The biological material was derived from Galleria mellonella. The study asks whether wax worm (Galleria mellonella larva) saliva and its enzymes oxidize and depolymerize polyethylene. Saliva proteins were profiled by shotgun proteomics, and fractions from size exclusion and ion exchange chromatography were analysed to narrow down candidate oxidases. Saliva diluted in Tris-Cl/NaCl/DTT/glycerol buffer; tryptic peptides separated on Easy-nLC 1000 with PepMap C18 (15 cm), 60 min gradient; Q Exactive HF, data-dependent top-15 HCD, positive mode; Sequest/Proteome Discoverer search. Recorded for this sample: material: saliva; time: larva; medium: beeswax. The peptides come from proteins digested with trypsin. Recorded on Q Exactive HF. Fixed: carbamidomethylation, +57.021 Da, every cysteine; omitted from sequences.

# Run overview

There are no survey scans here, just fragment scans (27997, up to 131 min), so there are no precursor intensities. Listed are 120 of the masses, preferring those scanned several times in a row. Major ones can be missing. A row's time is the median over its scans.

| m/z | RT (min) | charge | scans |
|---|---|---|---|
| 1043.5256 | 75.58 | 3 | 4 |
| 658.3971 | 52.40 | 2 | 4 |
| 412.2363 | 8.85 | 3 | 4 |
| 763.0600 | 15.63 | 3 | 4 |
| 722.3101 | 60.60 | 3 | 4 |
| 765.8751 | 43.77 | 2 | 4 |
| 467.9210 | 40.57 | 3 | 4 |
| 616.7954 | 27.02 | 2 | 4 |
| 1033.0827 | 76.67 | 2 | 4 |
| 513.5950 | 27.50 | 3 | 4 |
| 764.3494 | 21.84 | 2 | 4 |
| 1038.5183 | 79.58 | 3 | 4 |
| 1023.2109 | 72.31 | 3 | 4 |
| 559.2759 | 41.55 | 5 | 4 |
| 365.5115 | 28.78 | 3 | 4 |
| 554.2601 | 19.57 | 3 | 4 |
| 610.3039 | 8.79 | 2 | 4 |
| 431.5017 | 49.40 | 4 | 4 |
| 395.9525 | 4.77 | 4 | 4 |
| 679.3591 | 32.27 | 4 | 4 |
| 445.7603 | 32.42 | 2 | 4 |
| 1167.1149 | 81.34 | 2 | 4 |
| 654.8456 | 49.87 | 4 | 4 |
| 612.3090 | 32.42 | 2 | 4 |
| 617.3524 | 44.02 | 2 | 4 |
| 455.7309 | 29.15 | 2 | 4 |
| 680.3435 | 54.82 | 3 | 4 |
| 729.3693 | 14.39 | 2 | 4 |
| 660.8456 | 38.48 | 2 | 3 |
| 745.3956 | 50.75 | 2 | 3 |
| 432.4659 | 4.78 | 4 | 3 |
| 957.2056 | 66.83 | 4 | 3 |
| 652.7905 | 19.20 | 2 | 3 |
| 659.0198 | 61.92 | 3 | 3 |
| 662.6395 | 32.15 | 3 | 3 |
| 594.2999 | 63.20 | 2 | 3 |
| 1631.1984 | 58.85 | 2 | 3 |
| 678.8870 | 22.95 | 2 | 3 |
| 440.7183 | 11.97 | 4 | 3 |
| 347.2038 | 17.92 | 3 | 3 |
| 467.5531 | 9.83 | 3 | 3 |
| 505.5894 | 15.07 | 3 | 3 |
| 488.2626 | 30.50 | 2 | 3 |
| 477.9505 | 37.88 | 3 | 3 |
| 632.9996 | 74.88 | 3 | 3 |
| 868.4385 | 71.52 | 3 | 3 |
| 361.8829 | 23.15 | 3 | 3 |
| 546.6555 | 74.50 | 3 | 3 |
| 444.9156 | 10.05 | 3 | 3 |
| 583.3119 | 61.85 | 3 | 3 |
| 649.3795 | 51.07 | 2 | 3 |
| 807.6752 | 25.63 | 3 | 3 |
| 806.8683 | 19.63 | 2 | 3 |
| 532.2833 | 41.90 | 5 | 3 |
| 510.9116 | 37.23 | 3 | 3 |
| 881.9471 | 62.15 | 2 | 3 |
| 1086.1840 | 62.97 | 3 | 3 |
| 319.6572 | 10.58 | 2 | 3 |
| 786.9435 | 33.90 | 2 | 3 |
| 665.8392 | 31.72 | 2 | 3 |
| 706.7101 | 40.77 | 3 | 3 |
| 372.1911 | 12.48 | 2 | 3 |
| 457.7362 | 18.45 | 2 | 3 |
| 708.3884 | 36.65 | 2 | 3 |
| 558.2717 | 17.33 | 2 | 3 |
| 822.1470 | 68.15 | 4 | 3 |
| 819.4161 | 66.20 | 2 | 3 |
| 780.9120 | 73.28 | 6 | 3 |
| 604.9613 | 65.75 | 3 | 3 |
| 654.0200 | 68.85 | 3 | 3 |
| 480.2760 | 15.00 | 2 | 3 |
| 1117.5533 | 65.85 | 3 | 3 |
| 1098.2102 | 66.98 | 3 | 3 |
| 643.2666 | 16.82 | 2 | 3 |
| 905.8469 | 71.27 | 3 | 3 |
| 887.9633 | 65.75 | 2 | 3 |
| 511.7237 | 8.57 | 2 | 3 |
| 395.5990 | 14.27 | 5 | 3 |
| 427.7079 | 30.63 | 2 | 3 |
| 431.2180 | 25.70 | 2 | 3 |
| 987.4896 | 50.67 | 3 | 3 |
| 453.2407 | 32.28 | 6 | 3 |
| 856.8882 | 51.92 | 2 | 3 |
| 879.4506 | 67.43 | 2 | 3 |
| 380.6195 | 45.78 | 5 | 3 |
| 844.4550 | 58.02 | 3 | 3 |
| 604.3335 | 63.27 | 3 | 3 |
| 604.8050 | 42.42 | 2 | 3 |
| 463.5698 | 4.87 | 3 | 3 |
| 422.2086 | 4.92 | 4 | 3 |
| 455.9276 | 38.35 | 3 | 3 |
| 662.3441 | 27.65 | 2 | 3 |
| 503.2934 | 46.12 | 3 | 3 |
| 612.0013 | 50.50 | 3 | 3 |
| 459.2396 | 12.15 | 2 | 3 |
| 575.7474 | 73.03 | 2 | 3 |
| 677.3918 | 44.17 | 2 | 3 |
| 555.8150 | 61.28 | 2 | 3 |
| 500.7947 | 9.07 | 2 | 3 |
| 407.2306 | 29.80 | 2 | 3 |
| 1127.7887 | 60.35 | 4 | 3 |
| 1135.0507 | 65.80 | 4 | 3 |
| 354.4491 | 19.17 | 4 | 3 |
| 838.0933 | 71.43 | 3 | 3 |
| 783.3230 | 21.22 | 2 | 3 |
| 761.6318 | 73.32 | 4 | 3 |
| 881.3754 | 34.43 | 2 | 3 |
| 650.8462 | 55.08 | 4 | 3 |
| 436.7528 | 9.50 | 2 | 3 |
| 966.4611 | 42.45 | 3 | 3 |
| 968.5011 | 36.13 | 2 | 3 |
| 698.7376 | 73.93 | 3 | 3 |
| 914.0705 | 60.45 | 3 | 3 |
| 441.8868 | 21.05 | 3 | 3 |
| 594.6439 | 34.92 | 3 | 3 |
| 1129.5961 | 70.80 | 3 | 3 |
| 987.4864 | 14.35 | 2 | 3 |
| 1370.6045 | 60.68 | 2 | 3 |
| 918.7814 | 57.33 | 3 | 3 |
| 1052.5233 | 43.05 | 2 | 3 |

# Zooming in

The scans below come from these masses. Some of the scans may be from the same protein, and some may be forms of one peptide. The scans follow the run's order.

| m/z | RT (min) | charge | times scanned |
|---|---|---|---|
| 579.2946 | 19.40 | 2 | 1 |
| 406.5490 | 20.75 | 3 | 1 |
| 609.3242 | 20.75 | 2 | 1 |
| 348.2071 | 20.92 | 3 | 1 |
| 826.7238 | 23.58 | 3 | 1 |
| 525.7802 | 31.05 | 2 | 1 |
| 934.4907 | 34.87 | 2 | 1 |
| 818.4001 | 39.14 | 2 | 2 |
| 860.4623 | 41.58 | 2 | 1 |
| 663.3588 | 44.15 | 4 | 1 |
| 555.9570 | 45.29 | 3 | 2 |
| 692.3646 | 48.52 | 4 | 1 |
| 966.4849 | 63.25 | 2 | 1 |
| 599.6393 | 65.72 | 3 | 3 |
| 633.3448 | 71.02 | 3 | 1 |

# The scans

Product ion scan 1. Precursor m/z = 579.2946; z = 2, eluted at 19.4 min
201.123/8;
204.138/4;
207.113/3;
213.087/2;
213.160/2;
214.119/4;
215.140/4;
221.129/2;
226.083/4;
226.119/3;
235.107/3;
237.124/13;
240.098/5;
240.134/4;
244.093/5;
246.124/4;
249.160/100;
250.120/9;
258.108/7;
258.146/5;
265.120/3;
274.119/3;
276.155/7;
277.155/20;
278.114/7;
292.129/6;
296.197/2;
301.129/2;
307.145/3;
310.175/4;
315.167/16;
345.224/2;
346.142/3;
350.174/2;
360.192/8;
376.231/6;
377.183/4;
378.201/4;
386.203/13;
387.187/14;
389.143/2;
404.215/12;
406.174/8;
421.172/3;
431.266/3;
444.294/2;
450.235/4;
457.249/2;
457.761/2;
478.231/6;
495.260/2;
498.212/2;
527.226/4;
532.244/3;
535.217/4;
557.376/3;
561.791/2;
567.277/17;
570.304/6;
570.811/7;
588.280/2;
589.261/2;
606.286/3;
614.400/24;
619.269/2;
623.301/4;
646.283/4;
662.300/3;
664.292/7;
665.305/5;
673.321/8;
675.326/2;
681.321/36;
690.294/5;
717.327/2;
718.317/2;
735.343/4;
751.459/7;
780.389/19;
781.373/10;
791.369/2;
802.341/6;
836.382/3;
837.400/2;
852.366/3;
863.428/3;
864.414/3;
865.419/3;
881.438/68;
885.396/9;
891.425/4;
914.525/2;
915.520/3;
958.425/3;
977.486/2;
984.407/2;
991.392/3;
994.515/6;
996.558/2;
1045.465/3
Candidates, best first: {"YITVNYQEK": "highly likely, 90%"}
Protein: Endoribonuclease CG2145 (LOC113518153, A0A6J1WT50)
Peak assignments: 276.155 [y2 +EK]; 404.215 [y3 +Q]; 567.277 [y4 +Y]; 681.321 [y5 +N]; 780.389 [y6 +V]; 881.438 [y7 +T]; 994.515 [y8 +I]; 277.155 [b2 +YI]; 378.201 [b3 +T]; 258.146 [y2-H2O]; 386.203 [y3-H2O]; 387.187 [y3-NH3]; 664.292 [y5-NH3]; 863.428 [y7-H2O]; 977.486 [y8-NH3]; 360.192 [b3-H2O]; 249.160 [a2]; 201.123 [internal TV]; 214.119 [internal VN]; 215.140 [internal IT]; 240.098 [internal QE-H2O]; 250.120 [internal NY-CO]; 258.108 [internal QE]; 278.114 [internal NY]; 292.129 [internal YQ]; 315.167 [internal TVN]; 377.183 [internal VNY]; 406.174 [internal NYQ]; 421.172 [internal YQE]; 478.231 [internal TVNY]; 535.217 [internal NYQE]
Probably co-isolated: ENYHGLVGIR (2+), giving 244.093 [b2]; 345.224 [y3]; 444.294 [y4]; 557.376 [y5]; 614.400 [y6]; 751.459 [y7]; 914.525 [y8]

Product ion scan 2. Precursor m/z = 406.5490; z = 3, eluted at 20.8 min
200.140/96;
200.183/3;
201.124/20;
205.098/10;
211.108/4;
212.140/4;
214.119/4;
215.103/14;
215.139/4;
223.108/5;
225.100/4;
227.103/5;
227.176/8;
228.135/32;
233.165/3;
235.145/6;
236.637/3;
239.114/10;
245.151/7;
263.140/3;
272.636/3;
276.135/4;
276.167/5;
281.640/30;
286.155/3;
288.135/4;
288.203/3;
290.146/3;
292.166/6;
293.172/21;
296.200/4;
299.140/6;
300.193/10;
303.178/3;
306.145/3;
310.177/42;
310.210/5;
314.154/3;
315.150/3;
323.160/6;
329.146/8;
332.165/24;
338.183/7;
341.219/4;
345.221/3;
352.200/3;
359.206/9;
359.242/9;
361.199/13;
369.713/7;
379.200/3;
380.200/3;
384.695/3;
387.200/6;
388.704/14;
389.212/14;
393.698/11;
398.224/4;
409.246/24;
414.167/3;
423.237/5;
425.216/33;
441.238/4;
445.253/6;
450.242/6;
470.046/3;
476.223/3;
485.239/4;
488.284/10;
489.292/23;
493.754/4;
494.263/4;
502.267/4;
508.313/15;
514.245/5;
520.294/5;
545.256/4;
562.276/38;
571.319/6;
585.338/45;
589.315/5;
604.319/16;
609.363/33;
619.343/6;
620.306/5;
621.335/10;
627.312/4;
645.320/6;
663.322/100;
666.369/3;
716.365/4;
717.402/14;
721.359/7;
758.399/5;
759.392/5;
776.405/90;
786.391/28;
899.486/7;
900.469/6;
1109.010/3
Candidates, best first: {"DVNIITHSYR": "almost certain, 99%"}
Protein: Endoribonuclease CG2145 (LOC113518153, A0A6J1WT50)
Peak assignments: 338.183 [y2 +YR]; 425.216 [y3 +S]; 562.276 [y4 +H]; 281.640 [y4 2+]; 663.322 [y5 +T]; 332.165 [y5 2+]; 776.405 [y6 +I]; 388.704 [y6 2+]; 445.253 [y7 2+ +I]; 502.267 [y8 2+ +N]; 215.103 [b2 +DV]; 329.146 [b3 +N]; 272.636 [y4-H2O 2+]; 323.160 [y5-H2O 2+]; 758.399 [y6-H2O]; 493.754 [y8-NH3 2+]; 341.219 [internal NII]; 352.200 [internal ITH]

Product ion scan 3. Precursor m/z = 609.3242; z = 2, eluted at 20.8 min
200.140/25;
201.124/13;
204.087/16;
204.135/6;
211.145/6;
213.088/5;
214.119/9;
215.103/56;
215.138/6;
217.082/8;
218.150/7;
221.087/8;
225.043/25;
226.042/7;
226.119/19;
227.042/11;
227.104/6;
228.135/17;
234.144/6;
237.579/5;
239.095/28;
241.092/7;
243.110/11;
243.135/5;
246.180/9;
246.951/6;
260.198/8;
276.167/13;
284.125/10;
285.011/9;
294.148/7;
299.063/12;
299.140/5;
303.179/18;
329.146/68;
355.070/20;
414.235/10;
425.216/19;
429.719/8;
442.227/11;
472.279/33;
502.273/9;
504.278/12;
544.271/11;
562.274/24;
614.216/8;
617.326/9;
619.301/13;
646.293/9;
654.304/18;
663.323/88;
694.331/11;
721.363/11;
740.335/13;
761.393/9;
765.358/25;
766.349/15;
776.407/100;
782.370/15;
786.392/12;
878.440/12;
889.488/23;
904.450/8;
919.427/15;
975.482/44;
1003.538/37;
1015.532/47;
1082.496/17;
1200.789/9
Same neutral mass as scan 2, at another charge and at about the same time. Recurring here: scan 2's b2, b3, y3, y4, y5, y6 and y8 2+.
Candidates, best first: {"DVNIITHSYR": "highly likely, 90%"}
Protein: Endoribonuclease CG2145 (LOC113518153, A0A6J1WT50)
Peak assignments: 425.216 [y3 +SYR]; 562.274 [y4 +H]; 663.323 [y5 +T]; 776.407 [y6 +I]; 889.488 [y7 +I]; 1003.538 [y8 +N]; 502.273 [y8 2+]; 215.103 [b2 +DV]; 329.146 [b3 +N]; 442.227 [b4 +I]; 544.271 [y4-H2O]; 646.293 [y5-NH3]; 414.235 [a4]

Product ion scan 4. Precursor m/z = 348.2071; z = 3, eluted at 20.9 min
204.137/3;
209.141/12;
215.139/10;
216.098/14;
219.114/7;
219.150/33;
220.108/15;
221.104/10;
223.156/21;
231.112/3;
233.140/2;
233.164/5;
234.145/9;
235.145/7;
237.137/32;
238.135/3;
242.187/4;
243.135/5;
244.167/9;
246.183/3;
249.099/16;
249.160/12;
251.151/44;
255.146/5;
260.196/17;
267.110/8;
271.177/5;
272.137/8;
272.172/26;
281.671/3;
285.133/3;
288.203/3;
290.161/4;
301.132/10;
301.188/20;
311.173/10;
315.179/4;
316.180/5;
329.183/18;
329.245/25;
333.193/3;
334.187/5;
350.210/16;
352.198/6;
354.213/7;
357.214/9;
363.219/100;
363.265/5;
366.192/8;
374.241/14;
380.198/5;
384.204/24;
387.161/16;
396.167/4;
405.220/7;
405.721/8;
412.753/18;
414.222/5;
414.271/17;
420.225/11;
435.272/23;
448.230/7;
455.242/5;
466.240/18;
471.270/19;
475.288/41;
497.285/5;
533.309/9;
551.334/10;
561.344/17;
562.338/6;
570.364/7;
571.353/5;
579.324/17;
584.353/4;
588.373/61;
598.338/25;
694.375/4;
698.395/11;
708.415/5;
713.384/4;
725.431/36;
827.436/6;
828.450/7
Candidates, best first: {"AFVHLTNLK": "almost certain, 99%"}
Protein: LOW QUALITY PROTEIN: connectin-like (LOC113523236, A0ABM3MDU7)
Peak assignments: 260.196 [y2 +LK]; 374.241 [y3 +N]; 475.288 [y4 +T]; 588.373 [y5 +L]; 725.431 [y6 +H]; 363.219 [y6 2+]; 412.753 [y7 2+ +V]; 219.114 [b2 +AF]; 455.242 [b4 +VH]; 242.187 [y2-H2O]; 357.214 [y3-NH3]; 570.364 [y5-H2O]; 354.213 [y6-H2O 2+]; 311.173 [internal LTN-H2O]; 329.183 [internal LTN]; 334.187 [internal HLT-H2O]; 352.198 [internal HLT]; 384.204 [internal FVH]; 466.240 [internal HLTN]; 497.285 [internal FVHL]

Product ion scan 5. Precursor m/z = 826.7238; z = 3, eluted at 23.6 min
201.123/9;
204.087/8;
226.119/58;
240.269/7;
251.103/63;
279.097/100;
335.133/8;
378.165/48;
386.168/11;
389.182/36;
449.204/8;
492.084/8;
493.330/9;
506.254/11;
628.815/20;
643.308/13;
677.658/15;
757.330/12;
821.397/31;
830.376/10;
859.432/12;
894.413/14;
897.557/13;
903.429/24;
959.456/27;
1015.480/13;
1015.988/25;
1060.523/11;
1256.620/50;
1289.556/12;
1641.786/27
Candidates, best first: {"DYVAPQYPSSNPTVTNTHQSSGK": "highly likely, 90%"}
Protein: Endoribonuclease CG2145 (LOC113518153, A0A6J1WT50)
Peak assignments: 506.254 [y5]; 643.308 [y6 +H]; 959.456 [y9 +TNT]; 1256.620 [y12 +PTV]; 628.815 [y12 2+]; 1641.786 [y16]; 821.397 [y16 2+]; 1015.480 [y19 2+ +PQY]; 279.097 [b2 +DY]; 378.165 [b3 +V]; 449.204 [b4 +A]; 894.413 [y17-NH3 2+]; 251.103 [a2]; 201.123 [internal TV]; 226.119 [internal PQ]; 386.168 [internal PSSN]; 389.182 [internal PQY]; 1015.988 [y19 2+ isotope]

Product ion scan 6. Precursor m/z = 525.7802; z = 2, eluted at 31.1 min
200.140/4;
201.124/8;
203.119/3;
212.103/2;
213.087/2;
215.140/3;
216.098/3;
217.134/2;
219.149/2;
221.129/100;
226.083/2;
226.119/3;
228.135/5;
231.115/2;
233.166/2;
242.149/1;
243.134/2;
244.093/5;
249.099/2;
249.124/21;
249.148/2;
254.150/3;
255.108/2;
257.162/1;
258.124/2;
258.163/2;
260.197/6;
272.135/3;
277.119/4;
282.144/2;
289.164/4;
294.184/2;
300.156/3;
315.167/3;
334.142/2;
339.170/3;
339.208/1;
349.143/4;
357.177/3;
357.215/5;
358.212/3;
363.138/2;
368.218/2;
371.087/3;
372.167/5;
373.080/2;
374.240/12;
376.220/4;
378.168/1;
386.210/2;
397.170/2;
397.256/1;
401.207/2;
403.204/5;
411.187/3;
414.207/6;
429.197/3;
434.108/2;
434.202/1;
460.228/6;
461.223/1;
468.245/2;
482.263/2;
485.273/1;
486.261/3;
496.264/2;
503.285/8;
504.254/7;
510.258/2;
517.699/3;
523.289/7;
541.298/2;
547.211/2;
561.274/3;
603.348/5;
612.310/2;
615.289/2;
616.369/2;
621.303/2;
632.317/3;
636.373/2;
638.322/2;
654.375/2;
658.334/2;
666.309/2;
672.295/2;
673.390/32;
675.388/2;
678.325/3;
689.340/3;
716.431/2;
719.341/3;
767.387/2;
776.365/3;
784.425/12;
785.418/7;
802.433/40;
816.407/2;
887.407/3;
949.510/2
Candidates, best first: {"TFEGLENLK": "almost certain, 99%"}
Protein: LOW QUALITY PROTEIN: connectin-like (LOC113523236, A0ABM3MDU7)
Peak assignments: 260.197 [y2 +LK]; 374.240 [y3 +N]; 503.285 [y4 +E]; 616.369 [y5 +L]; 673.390 [y6 +G]; 802.433 [y7 +E]; 949.510 [y8 +F]; 249.124 [b2 +TF]; 378.168 [b3 +E]; 357.215 [y3-NH3]; 485.273 [y4-H2O]; 486.261 [y4-NH3]; 784.425 [y7-H2O]; 785.418 [y7-NH3]; 231.115 [b2-H2O]; 887.407 [b8-NH3]; 221.129 [a2]; 200.140 [internal NL-CO]; 215.140 [internal LE-CO]; 216.098 [internal EN-CO]; 226.083 [internal EN-H2O]; 228.135 [internal NL]; 243.134 [internal LE]; 244.093 [internal EN]; 277.119 [internal FE]; 282.144 [internal EGL-H2O]; 300.156 [internal EGL]; 334.142 [internal FEG]; 339.170 [internal LEN-H2O]; 357.177 [internal LEN]; 429.197 [internal EGLE]

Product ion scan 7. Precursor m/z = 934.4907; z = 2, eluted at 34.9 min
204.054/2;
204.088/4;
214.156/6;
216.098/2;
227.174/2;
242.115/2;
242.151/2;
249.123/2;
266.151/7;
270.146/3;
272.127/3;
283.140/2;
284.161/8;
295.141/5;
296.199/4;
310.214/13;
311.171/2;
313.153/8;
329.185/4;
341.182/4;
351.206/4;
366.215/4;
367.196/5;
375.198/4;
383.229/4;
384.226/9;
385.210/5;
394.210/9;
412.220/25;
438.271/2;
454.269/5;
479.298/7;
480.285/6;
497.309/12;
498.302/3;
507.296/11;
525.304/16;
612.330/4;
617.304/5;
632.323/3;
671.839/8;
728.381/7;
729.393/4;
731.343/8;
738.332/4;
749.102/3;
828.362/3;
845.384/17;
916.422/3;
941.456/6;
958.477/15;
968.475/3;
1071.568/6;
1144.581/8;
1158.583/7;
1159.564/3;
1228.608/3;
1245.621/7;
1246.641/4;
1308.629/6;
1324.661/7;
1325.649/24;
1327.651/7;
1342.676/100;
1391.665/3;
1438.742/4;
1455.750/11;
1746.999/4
Candidates, best first: {"AGSPVLPSSILNNNQNNK selected as M+1": "almost certain, 99%"}
Protein: Endoribonuclease CG2145 (LOC113518153, A0A6J1WT50)
Peak assignments: 375.198 [y3 +NNK]; 617.304 [y5 +NQ]; 731.343 [y6 +N]; 845.384 [y7 +N]; 958.477 [y8 +L]; 1071.568 [y9 +I]; 1158.583 [y10 +S]; 1245.621 [y11 +S]; 1342.676 [y12 +P]; 671.839 [y12 2+]; 1455.750 [y13 +L]; 728.381 [y13 2+]; 216.098 [b3 +AGS]; 313.153 [b4 +P]; 412.220 [b5 +V]; 525.304 [b6 +L]; 828.362 [y7-NH3]; 941.456 [y8-NH3]; 1228.608 [y11-NH3]; 1324.661 [y12-H2O]; 1325.649 [y12-NH3]; 1438.742 [y13-NH3]; 295.141 [b4-H2O]; 394.210 [b5-H2O]; 507.296 [b6-H2O]; 384.226 [a5]; 497.309 [a6]; 227.174 [internal IL]; 242.115 [internal GSP]; 266.151 [internal SPV-H2O]; 272.127 [internal PSS]; 284.161 [internal SPV]; 310.214 [internal PVL]; 341.182 [internal GSPV]; 385.210 [internal LPSS]

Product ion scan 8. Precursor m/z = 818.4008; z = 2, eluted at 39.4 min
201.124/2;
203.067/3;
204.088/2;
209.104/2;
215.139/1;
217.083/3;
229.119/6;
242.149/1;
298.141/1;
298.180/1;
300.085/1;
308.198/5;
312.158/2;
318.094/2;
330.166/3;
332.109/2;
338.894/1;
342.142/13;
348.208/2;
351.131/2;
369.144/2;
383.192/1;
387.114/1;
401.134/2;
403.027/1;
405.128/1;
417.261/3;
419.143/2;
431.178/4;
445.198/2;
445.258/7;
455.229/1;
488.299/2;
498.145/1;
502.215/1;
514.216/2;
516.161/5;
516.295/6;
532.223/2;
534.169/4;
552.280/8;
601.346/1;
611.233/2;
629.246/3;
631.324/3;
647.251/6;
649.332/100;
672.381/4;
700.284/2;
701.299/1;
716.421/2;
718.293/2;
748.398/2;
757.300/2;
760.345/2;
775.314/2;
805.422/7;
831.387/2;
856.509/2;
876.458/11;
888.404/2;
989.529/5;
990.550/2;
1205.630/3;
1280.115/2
Candidates, best first: unassigned

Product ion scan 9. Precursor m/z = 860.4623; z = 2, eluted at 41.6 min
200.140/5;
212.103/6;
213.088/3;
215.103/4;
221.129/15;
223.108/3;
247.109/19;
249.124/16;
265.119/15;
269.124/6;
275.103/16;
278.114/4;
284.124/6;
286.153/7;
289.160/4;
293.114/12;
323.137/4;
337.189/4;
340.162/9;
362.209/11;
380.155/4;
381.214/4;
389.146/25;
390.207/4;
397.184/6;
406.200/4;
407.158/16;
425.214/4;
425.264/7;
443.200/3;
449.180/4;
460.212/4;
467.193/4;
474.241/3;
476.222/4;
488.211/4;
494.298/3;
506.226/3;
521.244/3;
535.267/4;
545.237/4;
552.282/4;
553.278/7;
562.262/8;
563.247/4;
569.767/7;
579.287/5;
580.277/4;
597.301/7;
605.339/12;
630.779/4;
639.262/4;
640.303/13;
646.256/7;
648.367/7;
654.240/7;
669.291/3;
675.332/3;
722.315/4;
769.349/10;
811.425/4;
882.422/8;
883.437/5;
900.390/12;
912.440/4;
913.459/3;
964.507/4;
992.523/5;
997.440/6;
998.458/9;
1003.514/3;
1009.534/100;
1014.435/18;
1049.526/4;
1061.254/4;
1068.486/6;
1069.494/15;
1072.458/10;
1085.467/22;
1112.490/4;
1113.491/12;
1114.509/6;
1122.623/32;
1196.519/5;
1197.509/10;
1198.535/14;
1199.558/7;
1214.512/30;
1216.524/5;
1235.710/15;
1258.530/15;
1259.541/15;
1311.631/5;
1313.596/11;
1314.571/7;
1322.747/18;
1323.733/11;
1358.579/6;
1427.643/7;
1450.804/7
Candidates, best first: {"GPNQSIIPTYGLTTTR selected as M+1": "highly likely, 90%"}
Protein: Endoribonuclease CG2145 (LOC113518153, A0A6J1WT50)
Peak assignments: 648.367 [y6]; 811.425 [y7 +Y]; 1009.534 [y9 +PT]; 1122.623 [y10 +I]; 1235.710 [y11 +I]; 1322.747 [y12 +S]; 1450.804 [y13 +Q]; 269.124 [b3 +GPN]; 397.184 [b4 +Q]; 597.301 [b6 +SI]; 992.523 [y9-NH3]; 380.155 [b4-NH3]; 467.193 [b5-NH3]; 579.287 [b6-H2O]; 580.277 [b6-NH3]; 340.162 [internal PNQ]

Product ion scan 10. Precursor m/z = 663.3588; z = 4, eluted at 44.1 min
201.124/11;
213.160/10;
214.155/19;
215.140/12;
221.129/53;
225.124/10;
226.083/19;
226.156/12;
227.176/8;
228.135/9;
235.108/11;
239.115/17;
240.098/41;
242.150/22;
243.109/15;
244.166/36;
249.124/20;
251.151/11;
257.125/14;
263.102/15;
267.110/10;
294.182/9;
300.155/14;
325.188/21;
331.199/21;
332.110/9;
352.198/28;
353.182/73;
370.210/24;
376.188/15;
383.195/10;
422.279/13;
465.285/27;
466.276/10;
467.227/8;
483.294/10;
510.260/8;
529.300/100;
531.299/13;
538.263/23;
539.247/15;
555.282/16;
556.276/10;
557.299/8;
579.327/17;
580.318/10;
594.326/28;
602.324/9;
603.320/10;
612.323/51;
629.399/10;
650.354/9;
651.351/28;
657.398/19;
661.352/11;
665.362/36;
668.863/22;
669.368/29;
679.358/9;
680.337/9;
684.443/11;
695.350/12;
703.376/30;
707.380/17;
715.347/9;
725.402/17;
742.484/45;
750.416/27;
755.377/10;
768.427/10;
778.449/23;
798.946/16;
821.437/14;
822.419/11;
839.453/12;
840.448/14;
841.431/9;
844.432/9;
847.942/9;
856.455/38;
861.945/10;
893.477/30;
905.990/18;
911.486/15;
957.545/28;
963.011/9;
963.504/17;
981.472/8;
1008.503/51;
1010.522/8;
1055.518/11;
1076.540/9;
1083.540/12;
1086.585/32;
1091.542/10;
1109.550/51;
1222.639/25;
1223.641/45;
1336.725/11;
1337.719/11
Candidates, best first: {"QQLLNQNVDFLLHESNVKPTSPK selected as M+1": "almost certain, 99%"}
Protein: Endoribonuclease CG2145 (LOC113518153, A0A6J1WT50)
Peak assignments: 244.166 [y2 +PK]; 331.199 [y3 +S]; 529.300 [y5 +PT]; 657.398 [y6 +K]; 957.545 [y9 +SNV]; 1086.585 [y10 +E]; 1223.641 [y11 +H]; 612.323 [y11 2+]; 1336.725 [y12 +L]; 668.863 [y12 2+]; 798.946 [y14 2+ +FL]; 856.455 [y15 2+ +D]; 905.990 [y16 2+ +V]; 963.011 [y17 2+ +N]; 257.125 [b2 +QQ]; 370.210 [b3 +L]; 483.294 [b4 +L]; 725.402 [b6 +NQ]; 226.156 [y2-H2O]; 603.320 [y11-H2O 2+]; 847.942 [y15-NH3 2+]; 239.115 [b2-H2O]; 240.098 [b2-NH3]; 352.198 [b3-H2O]; 353.182 [b3-NH3]; 465.285 [b4-H2O]; 579.327 [b5-H2O]; 580.318 [b5-NH3]; 707.380 [b6-H2O]; 821.437 [b7-H2O]; 822.419 [b7-NH3]; 214.155 [internal QL-CO]; 227.176 [internal LL]; 228.135 [internal LN]; 235.108 [internal DF-CO]; 242.150 [internal QL]; 243.109 [internal NQ]; 251.151 [internal LH]; 263.102 [internal DF]; 267.110 [internal HE]; 376.188 [internal DFL]; 383.195 [internal PTSP]; 467.227 [internal LHES]; 669.368 [y12 2+ isotope]; 963.504 [y17 2+ isotope]; 1337.719 [y12 isotope]

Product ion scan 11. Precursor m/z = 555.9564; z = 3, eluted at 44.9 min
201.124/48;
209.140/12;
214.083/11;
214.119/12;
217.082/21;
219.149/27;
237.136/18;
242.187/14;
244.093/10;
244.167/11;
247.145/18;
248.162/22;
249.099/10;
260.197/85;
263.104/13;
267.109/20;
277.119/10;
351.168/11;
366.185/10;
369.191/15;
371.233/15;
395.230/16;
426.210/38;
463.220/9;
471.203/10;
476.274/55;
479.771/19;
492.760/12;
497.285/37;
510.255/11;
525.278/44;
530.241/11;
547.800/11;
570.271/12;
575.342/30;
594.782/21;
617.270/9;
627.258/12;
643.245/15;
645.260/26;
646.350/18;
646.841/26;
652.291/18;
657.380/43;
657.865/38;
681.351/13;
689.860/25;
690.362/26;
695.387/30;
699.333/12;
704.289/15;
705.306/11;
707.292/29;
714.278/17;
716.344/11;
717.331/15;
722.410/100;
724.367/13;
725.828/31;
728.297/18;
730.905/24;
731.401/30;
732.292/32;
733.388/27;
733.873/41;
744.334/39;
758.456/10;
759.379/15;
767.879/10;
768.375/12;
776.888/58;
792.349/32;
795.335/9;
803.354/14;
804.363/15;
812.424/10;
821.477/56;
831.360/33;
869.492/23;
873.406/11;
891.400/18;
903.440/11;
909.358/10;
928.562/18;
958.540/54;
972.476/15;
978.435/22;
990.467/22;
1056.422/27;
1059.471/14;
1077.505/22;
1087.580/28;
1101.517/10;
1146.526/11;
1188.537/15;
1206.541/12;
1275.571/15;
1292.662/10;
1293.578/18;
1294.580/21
Candidates, best first: {"ISSSGFEHVFVSELK": "almost certain, 99%"}
Protein: Endoribonuclease CG2145 (LOC113518153, A0A6J1WT50)
Peak assignments: 260.197 [y2 +LK]; 476.274 [y4 +SE]; 575.342 [y5 +V]; 722.410 [y6 +F]; 821.477 [y7 +V]; 958.540 [y8 +H]; 479.771 [y8 2+]; 1087.580 [y9 +E]; 689.860 [y12 2+ +SGF]; 776.888 [y14 2+ +SS]; 201.124 [b2 +IS]; 242.187 [y2-H2O]; 371.233 [y3-H2O]; 724.367 [y13-H2O 2+]; 767.879 [y14-H2O 2+]; 768.375 [y14-NH3 2+]; 463.220 [internal FVSE]; 471.203 [internal GFEH]; 690.362 [y12 2+ isotope]

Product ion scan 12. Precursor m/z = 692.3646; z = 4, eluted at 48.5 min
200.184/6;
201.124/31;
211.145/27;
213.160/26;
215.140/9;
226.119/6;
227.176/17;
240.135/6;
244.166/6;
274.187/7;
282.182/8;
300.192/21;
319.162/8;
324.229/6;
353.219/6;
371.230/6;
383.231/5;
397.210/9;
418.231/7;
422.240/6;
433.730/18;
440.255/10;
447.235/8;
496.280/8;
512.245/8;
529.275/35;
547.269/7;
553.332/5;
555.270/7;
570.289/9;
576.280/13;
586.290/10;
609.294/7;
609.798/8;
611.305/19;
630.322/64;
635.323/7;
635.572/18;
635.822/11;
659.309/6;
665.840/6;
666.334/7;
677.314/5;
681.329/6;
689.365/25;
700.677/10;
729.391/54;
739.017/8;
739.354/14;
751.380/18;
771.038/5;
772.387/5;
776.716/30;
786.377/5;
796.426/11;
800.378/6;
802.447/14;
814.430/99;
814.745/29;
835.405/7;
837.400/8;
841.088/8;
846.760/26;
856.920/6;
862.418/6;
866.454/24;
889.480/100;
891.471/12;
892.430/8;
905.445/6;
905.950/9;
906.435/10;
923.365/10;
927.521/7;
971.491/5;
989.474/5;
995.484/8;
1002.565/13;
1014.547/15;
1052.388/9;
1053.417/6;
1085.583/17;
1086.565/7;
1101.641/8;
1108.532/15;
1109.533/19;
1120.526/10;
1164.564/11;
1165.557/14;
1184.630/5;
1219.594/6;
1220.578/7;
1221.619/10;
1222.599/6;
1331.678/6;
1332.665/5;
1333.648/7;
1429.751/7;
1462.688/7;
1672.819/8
Candidates, best first: {"ILPLLDNYERDTLVNEHVTPQER selected as M+2": "highly likely, 90%", "ILPLLDN[Deamidated]YERDTLVNEHVTPQER selected as M+1": "less likely, 10%"}
Protein: Endoribonuclease CG2145 (LOC113518153, A0A6J1WT50)
Peak assignments, assuming the first: 529.275 [y4]; 630.322 [y5 +T]; 729.391 [y6 +V]; 866.454 [y7 +H]; 433.730 [y7 2+]; 995.484 [y8 +E]; 1109.533 [y9 +N]; 555.270 [y9 2+]; 700.677 [y17 3+]; 739.017 [y18 3+ +D]; 1164.564 [y19 2+ +L]; 776.716 [y19 3+]; 846.760 [y21 3+ +PL]; 635.323 [y21 4+]; 227.176 [b2 +IL]; 324.229 [b3 +P]; 512.245 [y4-NH3]; 635.572 [y21 4+ isotope]; 635.822 [y21 4+ 2nd isotope]; 739.354 [y18 3+ isotope]

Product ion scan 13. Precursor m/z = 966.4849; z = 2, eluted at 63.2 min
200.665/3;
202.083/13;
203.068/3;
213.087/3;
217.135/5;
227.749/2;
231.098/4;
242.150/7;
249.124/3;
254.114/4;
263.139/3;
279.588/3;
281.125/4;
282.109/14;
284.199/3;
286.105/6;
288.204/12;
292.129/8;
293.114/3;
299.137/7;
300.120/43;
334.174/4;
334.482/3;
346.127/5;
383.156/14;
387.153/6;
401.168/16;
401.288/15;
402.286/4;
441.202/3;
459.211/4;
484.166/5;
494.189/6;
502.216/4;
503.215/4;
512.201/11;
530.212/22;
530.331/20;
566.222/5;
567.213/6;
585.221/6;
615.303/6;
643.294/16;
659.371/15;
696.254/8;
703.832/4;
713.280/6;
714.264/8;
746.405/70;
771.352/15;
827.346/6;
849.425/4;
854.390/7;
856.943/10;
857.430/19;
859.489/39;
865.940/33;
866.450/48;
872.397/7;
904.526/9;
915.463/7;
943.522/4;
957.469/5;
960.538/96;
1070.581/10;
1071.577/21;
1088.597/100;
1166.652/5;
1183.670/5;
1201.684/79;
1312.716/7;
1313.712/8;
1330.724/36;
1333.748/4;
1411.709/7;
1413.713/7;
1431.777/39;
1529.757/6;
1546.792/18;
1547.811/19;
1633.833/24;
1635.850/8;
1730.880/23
Candidates, best first: {"NSPSDTELQTLSEELLR": "almost certain, 99%"}
Protein: Endoribonuclease CG2145 (LOC113518153, A0A6J1WT50)
Peak assignments: 288.204 [y2 +LR]; 401.288 [y3 +L]; 530.331 [y4 +E]; 659.371 [y5 +E]; 746.405 [y6 +S]; 859.489 [y7 +L]; 960.538 [y8 +T]; 1088.597 [y9 +Q]; 1201.684 [y10 +L]; 1330.724 [y11 +E]; 1431.777 [y12 +T]; 1546.792 [y13 +D]; 1633.833 [y14 +S]; 1730.880 [y15 +P]; 865.940 [y15 2+]; 202.083 [b2 +NS]; 299.137 [b3 +P]; 1070.581 [y9-H2O]; 1071.577 [y9-NH3]; 1183.670 [y10-H2O]; 1312.716 [y11-H2O]; 1529.757 [y13-NH3]; 856.943 [y15-H2O 2+]; 857.430 [y15-NH3 2+]; 281.125 [b3-H2O]; 282.109 [b3-NH3]; 484.166 [b5-NH3]; 585.221 [b6-NH3]; 713.280 [b7-H2O]; 714.264 [b7-NH3]; 827.346 [b8-NH3]; 957.469 [p-H2O 2+]; 203.068 [internal SD]; 213.087 [internal TE-H2O]; 231.098 [internal TE]; 242.150 [internal LQ]; 300.120 [internal PSD]; 346.127 [internal DTE]; 387.153 [internal SPSD]; 401.168 [internal PSDT]; 459.211 [internal DTEL]; 530.212 [internal PSDTE]; 643.294 [internal PSDTEL]; 866.450 [y15 2+ isotope]; 1313.712 [y11-H2O isotope]

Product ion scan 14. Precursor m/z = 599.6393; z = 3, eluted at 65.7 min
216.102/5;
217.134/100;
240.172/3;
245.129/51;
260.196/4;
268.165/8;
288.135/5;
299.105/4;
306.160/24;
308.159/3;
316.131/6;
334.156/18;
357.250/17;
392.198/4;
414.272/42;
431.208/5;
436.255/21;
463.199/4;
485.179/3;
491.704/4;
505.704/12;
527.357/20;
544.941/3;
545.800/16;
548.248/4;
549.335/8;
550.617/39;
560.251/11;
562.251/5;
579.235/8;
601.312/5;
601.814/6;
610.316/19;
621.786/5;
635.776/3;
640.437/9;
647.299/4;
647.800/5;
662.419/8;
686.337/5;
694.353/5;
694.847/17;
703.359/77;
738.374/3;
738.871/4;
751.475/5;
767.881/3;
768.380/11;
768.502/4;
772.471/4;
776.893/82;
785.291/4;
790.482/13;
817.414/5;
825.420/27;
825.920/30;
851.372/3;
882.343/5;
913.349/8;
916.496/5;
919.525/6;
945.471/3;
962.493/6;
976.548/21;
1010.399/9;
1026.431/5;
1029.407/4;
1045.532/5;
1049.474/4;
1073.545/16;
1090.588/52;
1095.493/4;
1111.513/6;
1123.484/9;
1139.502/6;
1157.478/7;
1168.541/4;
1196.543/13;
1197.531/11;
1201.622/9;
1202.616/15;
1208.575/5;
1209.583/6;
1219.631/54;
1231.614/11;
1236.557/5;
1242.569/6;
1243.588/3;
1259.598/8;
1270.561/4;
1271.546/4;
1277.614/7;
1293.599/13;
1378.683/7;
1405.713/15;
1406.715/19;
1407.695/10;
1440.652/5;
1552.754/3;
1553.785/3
Candidates, best first: none found

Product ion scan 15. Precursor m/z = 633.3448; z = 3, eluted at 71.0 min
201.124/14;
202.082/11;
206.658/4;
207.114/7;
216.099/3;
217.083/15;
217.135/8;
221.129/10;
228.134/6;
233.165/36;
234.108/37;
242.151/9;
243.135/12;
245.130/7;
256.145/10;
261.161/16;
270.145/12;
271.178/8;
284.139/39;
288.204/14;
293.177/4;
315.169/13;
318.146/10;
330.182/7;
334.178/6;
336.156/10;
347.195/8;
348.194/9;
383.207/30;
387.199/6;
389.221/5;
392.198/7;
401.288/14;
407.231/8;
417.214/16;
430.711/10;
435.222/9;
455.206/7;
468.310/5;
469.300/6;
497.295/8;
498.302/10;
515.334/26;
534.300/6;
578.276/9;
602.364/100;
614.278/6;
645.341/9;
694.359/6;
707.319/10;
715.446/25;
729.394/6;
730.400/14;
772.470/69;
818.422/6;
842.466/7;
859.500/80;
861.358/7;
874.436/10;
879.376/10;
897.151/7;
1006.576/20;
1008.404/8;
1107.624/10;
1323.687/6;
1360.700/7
Candidates, best first: {"LFSLNSETFSGLSNLIR": "highly likely, 90%"}
Protein: LOW QUALITY PROTEIN: connectin-like (LOC113523236, A0ABM3MDU7)
Peak assignments: 288.204 [y2 +IR]; 401.288 [y3 +L]; 515.334 [y4 +N]; 602.364 [y5 +S]; 715.446 [y6 +L]; 772.470 [y7 +G]; 859.500 [y8 +S]; 1006.576 [y9 +F]; 1107.624 [y10 +T]; 1323.687 [y12 +SE]; 261.161 [b2 +LF]; 348.194 [b3 +S]; 271.178 [y2-NH3]; 498.302 [y4-NH3]; 293.177 [y5-NH3 2+]; 842.466 [y8-NH3]; 330.182 [b3-H2O]; 874.436 [b8-H2O]; 233.165 [a2]; 201.124 [internal SL]; 202.082 [internal NS]; 217.083 [internal SE]; 228.134 [internal LN]; 315.169 [internal SLN]; 318.146 [internal TFS-H2O]; 336.156 [internal TFS]

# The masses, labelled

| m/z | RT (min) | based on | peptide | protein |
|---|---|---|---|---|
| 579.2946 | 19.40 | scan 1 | YITVNYQEK | Endoribonuclease CG2145 (A0A6J1WT50) |
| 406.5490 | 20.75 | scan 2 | DVNIITHSYR | Endoribonuclease CG2145 (A0A6J1WT50) |
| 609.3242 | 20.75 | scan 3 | DVNIITHSYR | Endoribonuclease CG2145 (A0A6J1WT50) |
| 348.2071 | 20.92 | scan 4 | AFVHLTNLK | LOW QUALITY PROTEIN: connectin-like (A0ABM3MDU7) |
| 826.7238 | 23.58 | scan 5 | DYVAPQYPSSNPTVTNTHQSSGK | Endoribonuclease CG2145 (A0A6J1WT50) |
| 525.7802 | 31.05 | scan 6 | TFEGLENLK | LOW QUALITY PROTEIN: connectin-like (A0ABM3MDU7) |
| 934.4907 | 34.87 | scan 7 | AGSPVLPSSILNNNQNNK selected as M+1 | Endoribonuclease CG2145 (A0A6J1WT50) |
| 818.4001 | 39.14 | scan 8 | not assigned | - |
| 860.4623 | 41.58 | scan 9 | GPNQSIIPTYGLTTTR selected as M+1 | Endoribonuclease CG2145 (A0A6J1WT50) |
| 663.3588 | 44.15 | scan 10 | QQLLNQNVDFLLHESNVKPTSPK selected as M+1 | Endoribonuclease CG2145 (A0A6J1WT50) |
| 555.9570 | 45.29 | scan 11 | ISSSGFEHVFVSELK | Endoribonuclease CG2145 (A0A6J1WT50) |
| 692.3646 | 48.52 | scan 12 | ILPLLDNYERDTLVNEHVTPQER selected as M+2 | Endoribonuclease CG2145 (A0A6J1WT50) |
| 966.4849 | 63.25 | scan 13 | NSPSDTELQTLSEELLR | Endoribonuclease CG2145 (A0A6J1WT50) |
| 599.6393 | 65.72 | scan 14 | not assigned | - |
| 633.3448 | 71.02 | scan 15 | LFSLNSETFSGLSNLIR | LOW QUALITY PROTEIN: connectin-like (A0ABM3MDU7) |

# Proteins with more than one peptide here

- Scans 1, 2, 3, 5, 7, 9, 10, 11, 12 and 13: 9 peptides of Endoribonuclease CG2145 (LOC113518153, A0A6J1WT50). These scans cover residues 29-51, 126-148, 233-283, 292-300, 330-352, 407-421 and 510-519 of its 533 residues.
- Scans 4, 6 and 15: 3 peptides of LOW QUALITY PROTEIN: connectin-like (LOC113523236, A0ABM3MDU7). These scans cover residues 203-211, 220-236 and 300-308 of its 609 residues.